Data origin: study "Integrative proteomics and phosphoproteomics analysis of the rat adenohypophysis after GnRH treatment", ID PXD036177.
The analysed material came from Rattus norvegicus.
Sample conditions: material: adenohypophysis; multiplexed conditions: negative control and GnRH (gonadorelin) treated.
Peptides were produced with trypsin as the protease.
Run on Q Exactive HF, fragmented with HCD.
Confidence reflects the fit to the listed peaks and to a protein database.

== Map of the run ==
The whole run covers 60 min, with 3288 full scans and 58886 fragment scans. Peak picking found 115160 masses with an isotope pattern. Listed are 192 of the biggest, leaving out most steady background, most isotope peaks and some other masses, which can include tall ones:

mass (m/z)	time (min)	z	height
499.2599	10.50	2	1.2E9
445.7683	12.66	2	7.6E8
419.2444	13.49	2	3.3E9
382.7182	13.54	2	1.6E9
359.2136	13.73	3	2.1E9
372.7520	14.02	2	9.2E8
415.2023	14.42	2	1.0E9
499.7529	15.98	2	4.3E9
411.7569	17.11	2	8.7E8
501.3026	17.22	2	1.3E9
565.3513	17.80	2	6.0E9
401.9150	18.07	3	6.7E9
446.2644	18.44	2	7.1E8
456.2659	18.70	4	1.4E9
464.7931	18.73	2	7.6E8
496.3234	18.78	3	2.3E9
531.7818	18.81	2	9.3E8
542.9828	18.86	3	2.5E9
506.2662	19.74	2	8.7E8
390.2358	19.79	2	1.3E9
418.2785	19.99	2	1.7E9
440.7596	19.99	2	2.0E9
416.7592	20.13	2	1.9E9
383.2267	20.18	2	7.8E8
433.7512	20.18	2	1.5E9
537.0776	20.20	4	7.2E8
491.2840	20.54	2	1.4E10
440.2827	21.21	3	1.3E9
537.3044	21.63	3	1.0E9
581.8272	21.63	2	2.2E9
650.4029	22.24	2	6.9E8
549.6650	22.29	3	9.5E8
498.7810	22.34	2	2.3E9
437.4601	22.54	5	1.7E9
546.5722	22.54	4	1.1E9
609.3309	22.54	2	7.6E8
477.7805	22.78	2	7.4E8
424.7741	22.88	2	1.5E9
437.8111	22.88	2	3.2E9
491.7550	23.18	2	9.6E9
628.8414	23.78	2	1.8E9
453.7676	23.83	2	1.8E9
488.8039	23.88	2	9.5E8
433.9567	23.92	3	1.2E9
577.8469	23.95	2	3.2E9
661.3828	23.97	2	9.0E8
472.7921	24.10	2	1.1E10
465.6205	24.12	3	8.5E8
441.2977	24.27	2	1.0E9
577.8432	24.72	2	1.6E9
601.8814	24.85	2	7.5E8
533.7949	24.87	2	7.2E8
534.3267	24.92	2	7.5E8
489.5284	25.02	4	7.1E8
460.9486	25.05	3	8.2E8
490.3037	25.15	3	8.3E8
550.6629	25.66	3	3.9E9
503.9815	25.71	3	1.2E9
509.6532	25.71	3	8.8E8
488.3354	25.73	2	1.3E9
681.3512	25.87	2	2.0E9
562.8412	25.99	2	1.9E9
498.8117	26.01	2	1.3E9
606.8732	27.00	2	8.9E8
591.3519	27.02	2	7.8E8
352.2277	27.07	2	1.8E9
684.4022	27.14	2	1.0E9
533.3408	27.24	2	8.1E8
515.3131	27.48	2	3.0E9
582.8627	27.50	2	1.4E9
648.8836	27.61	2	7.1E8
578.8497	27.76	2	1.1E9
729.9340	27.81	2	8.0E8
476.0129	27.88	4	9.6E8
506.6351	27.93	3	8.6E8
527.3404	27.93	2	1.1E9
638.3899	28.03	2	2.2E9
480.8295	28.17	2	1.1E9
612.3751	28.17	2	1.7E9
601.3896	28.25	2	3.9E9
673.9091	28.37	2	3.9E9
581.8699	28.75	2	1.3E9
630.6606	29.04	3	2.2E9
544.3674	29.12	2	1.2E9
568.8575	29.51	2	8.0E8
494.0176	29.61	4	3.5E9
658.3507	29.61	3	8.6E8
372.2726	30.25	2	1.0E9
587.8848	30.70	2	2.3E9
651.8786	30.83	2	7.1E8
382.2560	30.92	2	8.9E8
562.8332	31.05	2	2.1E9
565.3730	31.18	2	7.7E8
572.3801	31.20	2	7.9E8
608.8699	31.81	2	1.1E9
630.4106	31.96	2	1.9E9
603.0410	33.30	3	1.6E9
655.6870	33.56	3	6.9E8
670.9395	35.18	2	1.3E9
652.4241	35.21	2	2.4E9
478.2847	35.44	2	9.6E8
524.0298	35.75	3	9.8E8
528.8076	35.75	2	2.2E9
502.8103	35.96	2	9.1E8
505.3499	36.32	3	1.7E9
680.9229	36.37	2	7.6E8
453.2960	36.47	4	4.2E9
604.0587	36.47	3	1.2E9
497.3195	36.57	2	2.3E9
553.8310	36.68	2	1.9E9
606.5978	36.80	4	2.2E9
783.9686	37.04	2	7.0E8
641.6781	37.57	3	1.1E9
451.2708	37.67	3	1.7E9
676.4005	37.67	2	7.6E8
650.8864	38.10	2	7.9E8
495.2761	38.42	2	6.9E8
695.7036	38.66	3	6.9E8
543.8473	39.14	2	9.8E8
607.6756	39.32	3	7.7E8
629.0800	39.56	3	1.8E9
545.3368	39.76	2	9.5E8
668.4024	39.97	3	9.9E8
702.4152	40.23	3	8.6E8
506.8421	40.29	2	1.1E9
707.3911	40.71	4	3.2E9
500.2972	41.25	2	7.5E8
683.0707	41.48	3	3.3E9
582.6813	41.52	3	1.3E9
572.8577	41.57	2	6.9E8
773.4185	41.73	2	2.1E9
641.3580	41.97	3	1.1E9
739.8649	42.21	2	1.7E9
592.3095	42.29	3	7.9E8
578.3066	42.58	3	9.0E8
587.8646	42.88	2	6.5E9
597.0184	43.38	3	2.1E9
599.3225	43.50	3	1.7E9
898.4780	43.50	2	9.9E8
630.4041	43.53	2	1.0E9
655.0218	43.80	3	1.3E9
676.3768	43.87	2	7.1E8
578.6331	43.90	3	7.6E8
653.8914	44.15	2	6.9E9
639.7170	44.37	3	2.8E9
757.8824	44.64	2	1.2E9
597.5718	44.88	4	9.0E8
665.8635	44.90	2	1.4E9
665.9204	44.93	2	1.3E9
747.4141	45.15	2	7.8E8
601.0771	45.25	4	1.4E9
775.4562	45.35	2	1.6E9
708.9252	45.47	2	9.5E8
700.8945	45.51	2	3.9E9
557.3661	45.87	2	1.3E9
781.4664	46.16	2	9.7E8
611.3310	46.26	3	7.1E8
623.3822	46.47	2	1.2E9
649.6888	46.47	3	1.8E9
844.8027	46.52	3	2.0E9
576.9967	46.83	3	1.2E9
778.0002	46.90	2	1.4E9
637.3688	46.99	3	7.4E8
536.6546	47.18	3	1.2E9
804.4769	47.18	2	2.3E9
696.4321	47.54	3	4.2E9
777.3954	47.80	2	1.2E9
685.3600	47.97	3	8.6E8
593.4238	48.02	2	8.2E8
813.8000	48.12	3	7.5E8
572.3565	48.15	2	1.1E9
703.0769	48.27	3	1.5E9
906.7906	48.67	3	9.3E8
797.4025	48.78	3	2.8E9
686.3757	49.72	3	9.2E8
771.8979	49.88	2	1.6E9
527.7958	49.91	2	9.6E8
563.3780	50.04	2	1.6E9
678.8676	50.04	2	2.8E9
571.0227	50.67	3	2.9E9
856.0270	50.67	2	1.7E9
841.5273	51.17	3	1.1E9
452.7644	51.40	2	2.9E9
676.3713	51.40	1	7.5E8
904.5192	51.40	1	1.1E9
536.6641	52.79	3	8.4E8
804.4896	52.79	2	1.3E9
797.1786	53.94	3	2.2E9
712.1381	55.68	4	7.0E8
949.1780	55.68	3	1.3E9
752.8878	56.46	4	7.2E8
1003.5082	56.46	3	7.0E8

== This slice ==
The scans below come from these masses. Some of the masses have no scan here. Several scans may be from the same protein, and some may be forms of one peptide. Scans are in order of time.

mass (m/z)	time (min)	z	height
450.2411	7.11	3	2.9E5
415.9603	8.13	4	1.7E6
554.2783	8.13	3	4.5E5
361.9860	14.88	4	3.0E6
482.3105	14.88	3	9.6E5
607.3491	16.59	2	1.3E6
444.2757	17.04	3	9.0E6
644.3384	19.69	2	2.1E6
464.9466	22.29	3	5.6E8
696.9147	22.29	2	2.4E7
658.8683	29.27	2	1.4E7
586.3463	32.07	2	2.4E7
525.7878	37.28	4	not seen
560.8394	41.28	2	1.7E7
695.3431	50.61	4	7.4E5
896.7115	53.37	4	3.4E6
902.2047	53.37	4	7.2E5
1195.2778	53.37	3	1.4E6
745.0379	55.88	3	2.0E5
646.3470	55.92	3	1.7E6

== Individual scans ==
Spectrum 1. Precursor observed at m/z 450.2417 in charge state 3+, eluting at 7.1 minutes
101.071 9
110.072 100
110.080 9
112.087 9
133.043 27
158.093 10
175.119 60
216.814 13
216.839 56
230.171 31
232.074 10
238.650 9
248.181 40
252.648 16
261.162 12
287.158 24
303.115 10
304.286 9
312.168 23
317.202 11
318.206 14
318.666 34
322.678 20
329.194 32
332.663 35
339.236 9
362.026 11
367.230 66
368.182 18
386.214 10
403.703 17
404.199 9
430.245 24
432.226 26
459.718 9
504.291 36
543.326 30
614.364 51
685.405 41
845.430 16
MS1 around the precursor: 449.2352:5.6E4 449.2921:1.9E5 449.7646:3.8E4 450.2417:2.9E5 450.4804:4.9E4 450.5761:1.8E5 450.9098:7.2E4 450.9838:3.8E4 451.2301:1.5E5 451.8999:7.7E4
Peak labels:
- 110.072: imm H
- 112.087: imm R-NH3
- 133.043: imm C(cam)
- 158.093: y1-NH3+
- 175.119: y1+
- 230.171: whole tag
- 232.074: int. C[Carbamidomethyl]A
- 252.648: b2++
- 303.115: int. C[Carbamidomethyl]AA
- 312.168: y3-NH3+
- 329.194: y3+
- 332.663: b3++
- 339.236: a1+
- 367.230: b1+
- 368.182: b4++
- 403.703: b5++
- 430.245: y4+
- 504.291: b2+
- 543.326: y5+
- 614.364: y6+
- 685.405: y7+
- 845.430: y8+
Suggested sequence: [TMT6plex]-HHC[Carbamidomethyl]AAITPGR
Assignment confidence: confident
Protein: Golgi apparatus protein 1 (Glg1, Q62638)

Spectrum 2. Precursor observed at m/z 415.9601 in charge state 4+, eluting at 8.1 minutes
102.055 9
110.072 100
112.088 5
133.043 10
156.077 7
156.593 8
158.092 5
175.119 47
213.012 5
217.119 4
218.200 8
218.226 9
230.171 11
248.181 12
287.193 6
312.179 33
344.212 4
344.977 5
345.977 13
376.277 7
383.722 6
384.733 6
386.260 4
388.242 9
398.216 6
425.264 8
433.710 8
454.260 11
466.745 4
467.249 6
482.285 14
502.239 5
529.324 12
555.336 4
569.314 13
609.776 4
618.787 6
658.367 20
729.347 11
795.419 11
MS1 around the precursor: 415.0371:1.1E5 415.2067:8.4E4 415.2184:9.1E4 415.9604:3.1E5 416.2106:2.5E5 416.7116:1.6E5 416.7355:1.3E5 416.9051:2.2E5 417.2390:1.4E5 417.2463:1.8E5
Peak labels:
- 102.055: imm E
- 110.072: imm H
- 112.088: imm R-NH3
- 133.043: imm C(cam)
- 156.593: y2++
- 158.092: y1-NH3+
- 175.119: y1+
- 230.171: whole tag
- 287.193: b1+
- 312.179: y2+
- 388.242: a2+
- 398.216: b5++
- 425.264: y3+
- 433.710: y7++
- 466.745: b6++
- 482.285: y4+
- 502.239: y8++
- 529.324: b3+
- 569.314: y5+
- 609.776: b9-H2O++
- 618.787: b9++
- 658.367: b4+
- 729.347: y6+
- 795.419: b5+
Suggested sequence: [TMT6plex]-GEIEHHC[Carbamidomethyl]SGLHR
Assignment confidence: confident
Protein: Golgi apparatus protein 1 (Glg1, Q62638)

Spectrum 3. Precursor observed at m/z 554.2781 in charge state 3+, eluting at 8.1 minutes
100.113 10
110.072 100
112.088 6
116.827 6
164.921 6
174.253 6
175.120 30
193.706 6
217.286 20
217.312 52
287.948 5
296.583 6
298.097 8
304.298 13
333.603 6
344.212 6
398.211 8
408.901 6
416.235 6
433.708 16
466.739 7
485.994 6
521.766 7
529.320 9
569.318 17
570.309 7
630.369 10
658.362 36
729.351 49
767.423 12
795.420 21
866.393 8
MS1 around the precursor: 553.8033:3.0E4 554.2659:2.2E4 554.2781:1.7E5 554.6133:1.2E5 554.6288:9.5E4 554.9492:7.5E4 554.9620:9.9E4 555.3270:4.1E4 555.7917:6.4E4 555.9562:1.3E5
The same neutral mass as scan 2, in a different charge state and at about the same time. Recurring here: that scan's b4+, b5+, b5++, b6++, y1+, y5+, y6+ and y7++.
Peak labels:
- 110.072: imm H
- 112.088: imm R-NH3
- 175.120: y1+
- 298.097: int. HC[Carbamidomethyl]
- 398.211: b5++
- 416.235: b2+
- 433.708: y7++
- 466.739: b6++
- 529.320: b3+
- 569.318: y5+
- 630.369: a4+
- 658.362: b4+
- 729.351: y6+
- 767.423: a5+
- 795.420: b5+
- 866.393: y7+
Suggested sequence: [TMT6plex]-GEIEHHC[Carbamidomethyl]SGLHR
Assignment confidence: confident
Protein: Golgi apparatus protein 1 (Glg1, Q62638)

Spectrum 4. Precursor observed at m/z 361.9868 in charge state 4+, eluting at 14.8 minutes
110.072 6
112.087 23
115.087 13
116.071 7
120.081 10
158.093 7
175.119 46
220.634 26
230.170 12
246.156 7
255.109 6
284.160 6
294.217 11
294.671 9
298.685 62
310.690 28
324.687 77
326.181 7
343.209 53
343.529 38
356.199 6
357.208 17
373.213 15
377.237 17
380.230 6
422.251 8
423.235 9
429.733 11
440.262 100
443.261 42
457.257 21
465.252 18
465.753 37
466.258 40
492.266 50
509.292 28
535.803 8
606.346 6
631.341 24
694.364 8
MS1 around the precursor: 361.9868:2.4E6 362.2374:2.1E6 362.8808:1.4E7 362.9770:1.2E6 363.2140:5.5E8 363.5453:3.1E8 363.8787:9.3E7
Peak labels:
- 110.072: imm H
- 112.087: imm R-NH3
- 158.093: y1-NH3+
- 175.119: y1+
- 230.170: whole tag
- 294.217: b1++
Suggested sequence: [TMT6plex]-K[TMT6plex]PPHGVVPR
Assignment confidence: tentative
Protein: Complement C2 (C2, A0A8J8YKQ8), if the peptide is right

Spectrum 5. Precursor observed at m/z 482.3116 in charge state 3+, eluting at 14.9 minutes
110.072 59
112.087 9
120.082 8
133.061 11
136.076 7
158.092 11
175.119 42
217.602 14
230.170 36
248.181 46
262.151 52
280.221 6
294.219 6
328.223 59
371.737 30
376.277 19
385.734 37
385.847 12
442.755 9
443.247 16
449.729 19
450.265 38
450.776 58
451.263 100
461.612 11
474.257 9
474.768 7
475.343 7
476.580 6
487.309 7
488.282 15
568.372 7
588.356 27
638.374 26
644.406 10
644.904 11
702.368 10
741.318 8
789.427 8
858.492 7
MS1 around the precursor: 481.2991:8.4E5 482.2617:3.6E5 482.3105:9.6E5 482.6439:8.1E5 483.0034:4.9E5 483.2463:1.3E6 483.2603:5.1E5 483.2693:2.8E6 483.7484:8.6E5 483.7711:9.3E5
Peak labels:
- 110.072: imm H
- 112.087: imm R-NH3
- 158.092: y1-NH3+
- 175.119: y1+
- 230.170: whole tag
- 294.219: b1++
- 858.492: y8+
Suggested sequence: [TMT6plex]-K[TMT6plex]PPHGVVPR
Assignment confidence: tentative
Protein: Complement C2 (C2, A0A8J8YKQ8), if the peptide is right

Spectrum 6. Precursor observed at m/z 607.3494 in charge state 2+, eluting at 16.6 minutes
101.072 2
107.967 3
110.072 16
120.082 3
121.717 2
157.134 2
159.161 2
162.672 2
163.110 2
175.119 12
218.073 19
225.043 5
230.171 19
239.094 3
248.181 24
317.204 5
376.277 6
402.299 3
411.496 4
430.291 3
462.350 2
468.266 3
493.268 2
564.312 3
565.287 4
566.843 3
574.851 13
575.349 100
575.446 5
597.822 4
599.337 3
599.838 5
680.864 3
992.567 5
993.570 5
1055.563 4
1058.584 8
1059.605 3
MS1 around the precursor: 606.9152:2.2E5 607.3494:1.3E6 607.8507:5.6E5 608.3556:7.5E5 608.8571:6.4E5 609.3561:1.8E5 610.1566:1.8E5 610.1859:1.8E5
Peak labels: no ion series assigned
Suggested sequence: no peptide assigned

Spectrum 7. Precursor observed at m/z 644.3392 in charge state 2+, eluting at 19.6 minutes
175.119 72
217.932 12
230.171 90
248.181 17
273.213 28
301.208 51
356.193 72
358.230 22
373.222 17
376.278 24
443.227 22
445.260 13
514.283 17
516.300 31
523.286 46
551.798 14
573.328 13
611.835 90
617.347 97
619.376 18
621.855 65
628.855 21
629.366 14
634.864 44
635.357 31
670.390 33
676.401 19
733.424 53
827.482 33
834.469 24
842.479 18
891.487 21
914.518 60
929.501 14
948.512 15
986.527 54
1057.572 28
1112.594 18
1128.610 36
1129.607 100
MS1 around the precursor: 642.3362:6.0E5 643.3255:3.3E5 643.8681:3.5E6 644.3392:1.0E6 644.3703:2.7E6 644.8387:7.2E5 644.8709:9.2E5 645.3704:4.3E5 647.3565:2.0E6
Peak labels:
- 230.171: whole tag
- 376.278: y1+
- 514.283: y9-H2O++
- 523.286: y9++
- 551.798: y10++
- 619.376: y3+
- 676.401: y4+
- 733.424: y5+
- 834.469: y6+
- 891.487: y7+
- 948.512: y8+
Suggested sequence: GGAGPGGTGGGWK[TMT6plex]
Assignment confidence: confident
Protein: Golgi apparatus protein 1 (Glg1, Q62638)

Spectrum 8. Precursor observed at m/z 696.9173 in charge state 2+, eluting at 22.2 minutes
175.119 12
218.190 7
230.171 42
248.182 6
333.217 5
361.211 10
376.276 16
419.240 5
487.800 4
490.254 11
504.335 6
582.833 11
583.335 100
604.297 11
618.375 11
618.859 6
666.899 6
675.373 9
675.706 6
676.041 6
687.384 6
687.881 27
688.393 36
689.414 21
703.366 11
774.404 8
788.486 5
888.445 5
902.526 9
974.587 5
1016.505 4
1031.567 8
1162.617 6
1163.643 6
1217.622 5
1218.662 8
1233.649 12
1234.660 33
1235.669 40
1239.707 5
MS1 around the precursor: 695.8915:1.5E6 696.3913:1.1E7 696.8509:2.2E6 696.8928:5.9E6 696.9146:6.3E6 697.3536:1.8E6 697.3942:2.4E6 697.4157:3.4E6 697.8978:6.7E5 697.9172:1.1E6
Peak labels:
- 175.119: y1+
- 230.171: whole tag
- 419.240: y3+
- 487.800: b4++
- 688.393: precursor-NH3++
- 974.587: b4+
Suggested sequence: [TMT6plex]-K[TMT6plex]QC[Carbamidomethyl]VPFR
Assignment confidence: fairly confident
Protein: Large ribosomal subunit protein uL22 (Rpl17, P24049)

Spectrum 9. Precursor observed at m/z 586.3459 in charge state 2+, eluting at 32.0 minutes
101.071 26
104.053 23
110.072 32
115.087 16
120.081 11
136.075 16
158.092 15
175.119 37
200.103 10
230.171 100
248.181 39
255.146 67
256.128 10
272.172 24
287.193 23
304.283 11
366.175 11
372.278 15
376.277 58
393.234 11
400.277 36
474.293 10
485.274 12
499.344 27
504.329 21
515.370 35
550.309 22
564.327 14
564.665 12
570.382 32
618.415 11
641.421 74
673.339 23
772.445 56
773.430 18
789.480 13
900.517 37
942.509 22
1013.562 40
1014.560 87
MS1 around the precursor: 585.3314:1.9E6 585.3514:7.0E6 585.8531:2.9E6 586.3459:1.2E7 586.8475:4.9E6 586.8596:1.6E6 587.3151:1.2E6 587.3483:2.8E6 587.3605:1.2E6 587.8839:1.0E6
Peak labels:
- 101.071: imm Q
- 104.053: imm M
- 158.092: y1-NH3+
- 175.119: y1+
- 230.171: whole tag
- 255.146: y2-NH3+
- 272.172: y2+
- 287.193: b1+
- 372.278: a2+
- 400.277: b2+
- 499.344: b3+
- 570.382: b4+
- 641.421: b5+
- 673.339: y6+
- 900.517: b7+
Suggested sequence: [TMT6plex]-GLVAAMQPR
Assignment confidence: confident
Protein: 26S proteasome non-ATPase regulatory subunit 2 (Psmd2, Q4FZT9)

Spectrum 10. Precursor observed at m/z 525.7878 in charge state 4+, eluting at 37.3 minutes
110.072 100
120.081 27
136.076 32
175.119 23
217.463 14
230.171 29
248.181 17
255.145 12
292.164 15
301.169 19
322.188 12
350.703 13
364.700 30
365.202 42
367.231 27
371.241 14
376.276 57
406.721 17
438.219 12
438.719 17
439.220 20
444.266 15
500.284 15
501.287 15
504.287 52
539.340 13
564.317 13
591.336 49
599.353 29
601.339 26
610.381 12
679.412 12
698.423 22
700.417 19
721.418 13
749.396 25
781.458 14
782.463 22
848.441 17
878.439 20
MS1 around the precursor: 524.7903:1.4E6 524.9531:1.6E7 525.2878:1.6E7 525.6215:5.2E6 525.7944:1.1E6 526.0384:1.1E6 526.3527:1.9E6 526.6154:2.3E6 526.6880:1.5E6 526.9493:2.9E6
Peak labels:
- 110.072: imm H
- 175.119: y1+
- 230.171: whole tag
- 255.145: y5-H2O++
- 367.231: b1+
- 679.412: b4+
- 848.441: y8+
Suggested sequence: [TMT6plex]-HLAQIMESIPHSPGPTR
Assignment confidence: fairly confident
Protein: Glutaminyl-peptide cyclotransferase-like protein (Qpctl, F7FB82)

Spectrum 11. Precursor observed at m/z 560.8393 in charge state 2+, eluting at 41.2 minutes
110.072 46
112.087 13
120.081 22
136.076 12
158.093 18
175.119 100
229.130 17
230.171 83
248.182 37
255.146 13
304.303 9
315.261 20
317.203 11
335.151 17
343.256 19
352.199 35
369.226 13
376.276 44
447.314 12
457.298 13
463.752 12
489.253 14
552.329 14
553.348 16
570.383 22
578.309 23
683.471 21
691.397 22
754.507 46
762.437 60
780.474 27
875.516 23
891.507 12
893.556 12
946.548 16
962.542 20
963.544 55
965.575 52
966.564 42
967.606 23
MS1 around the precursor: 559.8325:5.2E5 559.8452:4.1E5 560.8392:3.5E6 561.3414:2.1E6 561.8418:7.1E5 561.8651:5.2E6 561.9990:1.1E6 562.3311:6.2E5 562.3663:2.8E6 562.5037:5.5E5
Peak labels:
- 112.087: imm R-NH3
- 120.081: imm F
- 158.093: y1-NH3+
- 175.119: y1+
- 229.130: y2-NH3+
- 230.171: whole tag
- 317.203: b1+
- 552.329: precursor-NH3++
- 578.309: b3+
- 691.397: b4+
- 762.437: b5+
- 875.516: b6+
- 946.548: b7+
Suggested sequence: [TMT6plex]-SNFLALAR
Assignment confidence: confident
Protein: 26S proteasome non-ATPase regulatory subunit 2 (Psmd2, Q4FZT9)

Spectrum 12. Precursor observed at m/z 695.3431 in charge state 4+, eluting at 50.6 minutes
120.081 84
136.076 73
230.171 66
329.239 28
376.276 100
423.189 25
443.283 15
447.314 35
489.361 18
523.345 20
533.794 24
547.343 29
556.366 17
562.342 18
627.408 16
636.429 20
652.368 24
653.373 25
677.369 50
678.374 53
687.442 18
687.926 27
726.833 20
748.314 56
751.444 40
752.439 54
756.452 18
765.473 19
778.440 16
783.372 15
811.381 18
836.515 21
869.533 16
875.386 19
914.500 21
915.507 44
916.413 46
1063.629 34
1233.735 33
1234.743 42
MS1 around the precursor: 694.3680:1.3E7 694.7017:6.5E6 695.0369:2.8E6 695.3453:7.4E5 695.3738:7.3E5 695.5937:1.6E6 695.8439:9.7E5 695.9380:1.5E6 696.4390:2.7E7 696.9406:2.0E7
Peak labels:
- 136.076: imm Y
- 230.171: whole tag
- 726.833: y12++
- 748.314: b4+
- 783.372: y13++
- 811.381: y7-CH4SO+
- 875.386: y7+
- 916.413: b6+
Suggested sequence: [TMT6plex]-NEC[Carbamidomethyl]DPALALLSDYVLHNSNTM[Oxidation]R
Assignment confidence: tentative
Protein: 26S proteasome non-ATPase regulatory subunit 2 (Psmd2, Q4FZT9), if the peptide is right
Further peaks fit a co-eluting peptide: [TMT6plex]-GFAFVYFENVDDAK[TMT6plex]/3 at m/z 694.03, with y1+ 376.276, y2+ 447.314, y3+ 562.342, b4+ 652.368, y4+ 677.369, b6+ 914.500

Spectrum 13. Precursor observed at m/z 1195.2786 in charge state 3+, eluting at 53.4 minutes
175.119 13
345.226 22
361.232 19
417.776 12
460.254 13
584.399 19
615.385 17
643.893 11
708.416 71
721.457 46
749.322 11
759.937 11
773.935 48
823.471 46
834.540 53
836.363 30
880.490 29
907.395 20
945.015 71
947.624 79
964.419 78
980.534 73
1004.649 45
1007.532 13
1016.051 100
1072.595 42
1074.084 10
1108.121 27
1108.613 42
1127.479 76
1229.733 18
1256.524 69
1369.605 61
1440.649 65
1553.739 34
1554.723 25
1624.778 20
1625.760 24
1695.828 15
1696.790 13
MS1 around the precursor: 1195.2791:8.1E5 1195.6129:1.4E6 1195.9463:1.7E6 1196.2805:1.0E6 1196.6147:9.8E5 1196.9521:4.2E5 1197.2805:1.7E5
Peak labels:
- 175.119: y1+
- 345.226: y3+
- 361.232: b5++
- 417.776: b6++
- 460.254: y4+
- 584.399: b4+
- 615.385: b11++
- 643.893: b12++
- 708.416: b13++
- 721.457: b5+
- 749.322: y6+
- 773.935: b14++
- 823.471: b15++
- 834.540: b6+
- 836.363: y7+
- 880.490: b16++
- 907.395: y8+
- 945.015: b17++
- 947.624: b7+
- 964.419: y9+
- 980.534: b18++
- 1004.649: b8+
- 1007.532: b19-NH3++
- 1016.051: b19++
- 1072.595: b20++
- 1108.121: b21++
- 1108.613: b21++ M+1
- 1127.479: y10+
- 1256.524: y11+
- 1369.605: y12+
- 1440.649: y13+
- 1553.739: y14+
- 1624.778: y15+
Suggested sequence: [TMT6plex]-ILGAHILGPGAGEMVNEAALALEYGASC[Carbamidomethyl]EDVAR
Assignment confidence: confident
Protein: Dihydrolipoyl dehydrogenase, mitochondrial (Dld, Q6P6R2)

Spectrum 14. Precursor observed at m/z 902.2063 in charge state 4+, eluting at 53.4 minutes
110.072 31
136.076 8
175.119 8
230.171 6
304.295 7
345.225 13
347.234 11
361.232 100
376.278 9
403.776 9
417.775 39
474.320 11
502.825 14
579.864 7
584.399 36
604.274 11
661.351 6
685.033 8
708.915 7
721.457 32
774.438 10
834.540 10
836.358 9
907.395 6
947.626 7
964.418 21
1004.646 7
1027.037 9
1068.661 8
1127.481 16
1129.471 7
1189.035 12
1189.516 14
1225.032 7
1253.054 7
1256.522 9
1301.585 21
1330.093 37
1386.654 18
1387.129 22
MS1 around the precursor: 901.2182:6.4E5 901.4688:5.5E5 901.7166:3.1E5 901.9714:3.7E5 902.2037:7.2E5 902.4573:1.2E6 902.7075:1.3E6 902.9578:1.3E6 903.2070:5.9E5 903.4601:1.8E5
Compared with scan 13, the neutral mass is about 21.98 Da heavier. Shared peaks include that scan's b8+, y1+, y3+, y7+, y8+, y9+, y10+ and y11+. Shifted by that mass, divided by the ion's charge: scan 13's b19++ to 1027.037.
Peak labels:
- 110.072: imm H
- 136.076: imm Y
- 175.119: y1+
- 230.171: whole tag
- 345.225: y3+
- 361.232: b5++
- 417.775: b6++
- 474.320: b7++
- 502.825: b8++
- 579.864: b10++
- 584.399: b4+
- 721.457: b5+
- 834.540: b6+
- 836.358: y7+
- 907.395: y8+
- 947.626: b7+
- 964.418: y9+
- 1004.646: b8+
- 1027.037: b19++
- 1127.481: y10+
- 1189.035: y22++
- 1253.054: y24++
- 1256.522: y11+
- 1301.585: y25++
- 1330.093: y26++
Suggested sequence: [TMT6plex]-ILGAHILGPGAGEMVNEAALALEYGASC[Carbamidomethyl]EDVAR and a sodium ion in place of a proton (+21.982 Da), position not fixed by the fragments
Assignment confidence: fairly confident
Protein: Dihydrolipoyl dehydrogenase, mitochondrial (Dld, Q6P6R2)

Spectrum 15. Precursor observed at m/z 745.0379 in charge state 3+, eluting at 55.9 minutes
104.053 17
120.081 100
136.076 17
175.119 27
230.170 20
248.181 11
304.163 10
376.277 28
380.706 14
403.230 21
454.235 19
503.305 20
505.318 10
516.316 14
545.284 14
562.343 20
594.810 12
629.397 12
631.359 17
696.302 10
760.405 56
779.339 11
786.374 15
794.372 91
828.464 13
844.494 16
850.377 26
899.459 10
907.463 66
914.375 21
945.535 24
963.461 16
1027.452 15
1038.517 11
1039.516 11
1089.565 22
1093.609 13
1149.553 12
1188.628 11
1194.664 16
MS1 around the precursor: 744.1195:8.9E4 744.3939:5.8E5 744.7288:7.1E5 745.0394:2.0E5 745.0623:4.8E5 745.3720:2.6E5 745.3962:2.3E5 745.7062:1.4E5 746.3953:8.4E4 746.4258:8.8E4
Peak labels:
- 104.053: imm M
- 120.081: imm F
- 175.119: y1+
- 230.170: whole tag
- 304.163: y2+
- 696.302: y6+
- 779.339: y7-CH4SO+
- 794.372: b5+
- 850.377: y8-CH4SO+
- 907.463: b6+
- 914.375: y8+
- 963.461: y9-CH4SO+
- 1027.452: y9+
- 1089.565: b8-H2O+
- 1149.553: y11-CH4SO+
- 1188.628: b9-H2O+
Suggested sequence: [TMT6plex]-C[Carbamidomethyl]FAADIISVLAM[Oxidation]TM[Oxidation]SGER
Assignment confidence: fairly confident
Protein: 26S proteasome non-ATPase regulatory subunit 2 (Psmd2, Q4FZT9)
Further peaks fit a co-eluting peptide: [TMT6plex]-SSVQEFMTFTSQLIVER/3 at m/z 744.39, with y3+ 403.230, b3+ 503.305, y4+ 516.316, y5+ 629.397, b4+ 631.359, b5+ 760.405, y7+ 844.494, y8+ 945.535, b7+ 1038.517

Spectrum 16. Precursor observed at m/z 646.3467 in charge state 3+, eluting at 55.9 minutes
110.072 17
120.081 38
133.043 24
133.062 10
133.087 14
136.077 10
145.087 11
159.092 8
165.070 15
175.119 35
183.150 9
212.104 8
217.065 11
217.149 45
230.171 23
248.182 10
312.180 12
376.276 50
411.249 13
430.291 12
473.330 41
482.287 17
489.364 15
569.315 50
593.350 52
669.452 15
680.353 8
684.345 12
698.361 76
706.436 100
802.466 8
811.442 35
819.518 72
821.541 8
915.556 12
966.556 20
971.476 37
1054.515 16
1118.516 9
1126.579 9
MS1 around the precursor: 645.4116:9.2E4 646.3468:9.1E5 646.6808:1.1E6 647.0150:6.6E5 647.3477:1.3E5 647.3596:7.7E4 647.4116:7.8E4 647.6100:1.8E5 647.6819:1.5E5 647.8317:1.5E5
Peak labels:
- 110.072: imm H
- 133.043: imm C(cam)
- 136.077: imm Y
- 175.119: y1+
- 230.171: whole tag
- 312.180: y2+
- 411.249: y3+
- 430.291: b2+
- 482.287: y4+
- 569.315: y5+
- 593.350: b3+
- 680.353: y6-H2O+
- 698.361: y6+
- 706.436: b4+
- 811.442: y7+
- 819.518: b5+
- 966.556: b6+
- 971.476: y8+
- 1054.515: y9-CH4SO+
- 1118.516: y9+
- 1126.579: b7+
Suggested sequence: [TMT6plex]-LSYLLM[Oxidation]C[Carbamidomethyl]LESAVHR
Assignment confidence: confident
Protein: Golgi apparatus protein 1 (Glg1, Q62638)

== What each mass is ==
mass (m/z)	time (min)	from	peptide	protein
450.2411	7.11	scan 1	[TMT6plex]-HHC[Carbamidomethyl]AAITPGR	Glg1
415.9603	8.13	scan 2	[TMT6plex]-GEIEHHC[Carbamidomethyl]SGLHR	Glg1
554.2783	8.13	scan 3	[TMT6plex]-GEIEHHC[Carbamidomethyl]SGLHR	Glg1
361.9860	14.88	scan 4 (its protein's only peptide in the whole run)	[TMT6plex]-K[TMT6plex]PPHGVVPR (only a guess)	Complement C2 (A0A8J8YKQ8), if the peptide is right (rests on one peptide)
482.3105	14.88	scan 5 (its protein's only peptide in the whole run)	[TMT6plex]-K[TMT6plex]PPHGVVPR (uncertain)	Complement C2 (A0A8J8YKQ8), if the peptide is right (rests on one peptide)
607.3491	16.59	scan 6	unlabelled	-
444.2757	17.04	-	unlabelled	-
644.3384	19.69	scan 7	GGAGPGGTGGGWK[TMT6plex]	Glg1
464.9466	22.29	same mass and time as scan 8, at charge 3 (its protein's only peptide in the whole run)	[TMT6plex]-K[TMT6plex]QC[Carbamidomethyl]VPFR	Rpl17 (rests on one peptide)
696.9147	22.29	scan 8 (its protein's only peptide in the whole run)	[TMT6plex]-K[TMT6plex]QC[Carbamidomethyl]VPFR	Rpl17 (rests on one peptide)
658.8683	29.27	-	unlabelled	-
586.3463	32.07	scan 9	[TMT6plex]-GLVAAMQPR	Psmd2
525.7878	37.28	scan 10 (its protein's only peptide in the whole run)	[TMT6plex]-HLAQIMESIPHSPGPTR	Qpctl (rests on one peptide)
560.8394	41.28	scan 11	[TMT6plex]-SNFLALAR	Psmd2
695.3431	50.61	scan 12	[TMT6plex]-NEC[Carbamidomethyl]DPALALLSDYVLHNSNTM[Oxidation]R (uncertain)	Psmd2, if the peptide is right
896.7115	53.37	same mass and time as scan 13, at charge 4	[TMT6plex]-ILGAHILGPGAGEMVNEAALALEYGASC[Carbamidomethyl]EDVAR	Dld
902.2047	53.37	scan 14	[TMT6plex]-ILGAHILGPGAGEMVNEAALALEYGASC[Carbamidomethyl]EDVAR + a sodium ion in place of a proton (+21.982 Da) (site open)	Dld
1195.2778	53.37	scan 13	[TMT6plex]-ILGAHILGPGAGEMVNEAALALEYGASC[Carbamidomethyl]EDVAR	Dld
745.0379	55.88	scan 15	[TMT6plex]-C[Carbamidomethyl]FAADIISVLAM[Oxidation]TM[Oxidation]SGER	Psmd2
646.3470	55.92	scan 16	[TMT6plex]-LSYLLM[Oxidation]C[Carbamidomethyl]LESAVHR	Glg1

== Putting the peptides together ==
- Scans 1, 2, 3, 7 and 16: 4 peptides of Golgi apparatus protein 1 (Glg1, Q62638). These scans cover residues 91-103, 390-403, 438-449 and 1069-1078 of its 1171 residues.
- Scans 9, 11 and 15: 3 peptides of 26S proteasome non-ATPase regulatory subunit 2 (Psmd2, Q4FZT9). These scans cover residues 120-137, 328-335 and 820-828 of its 908 residues. Scan 12 may belong here too.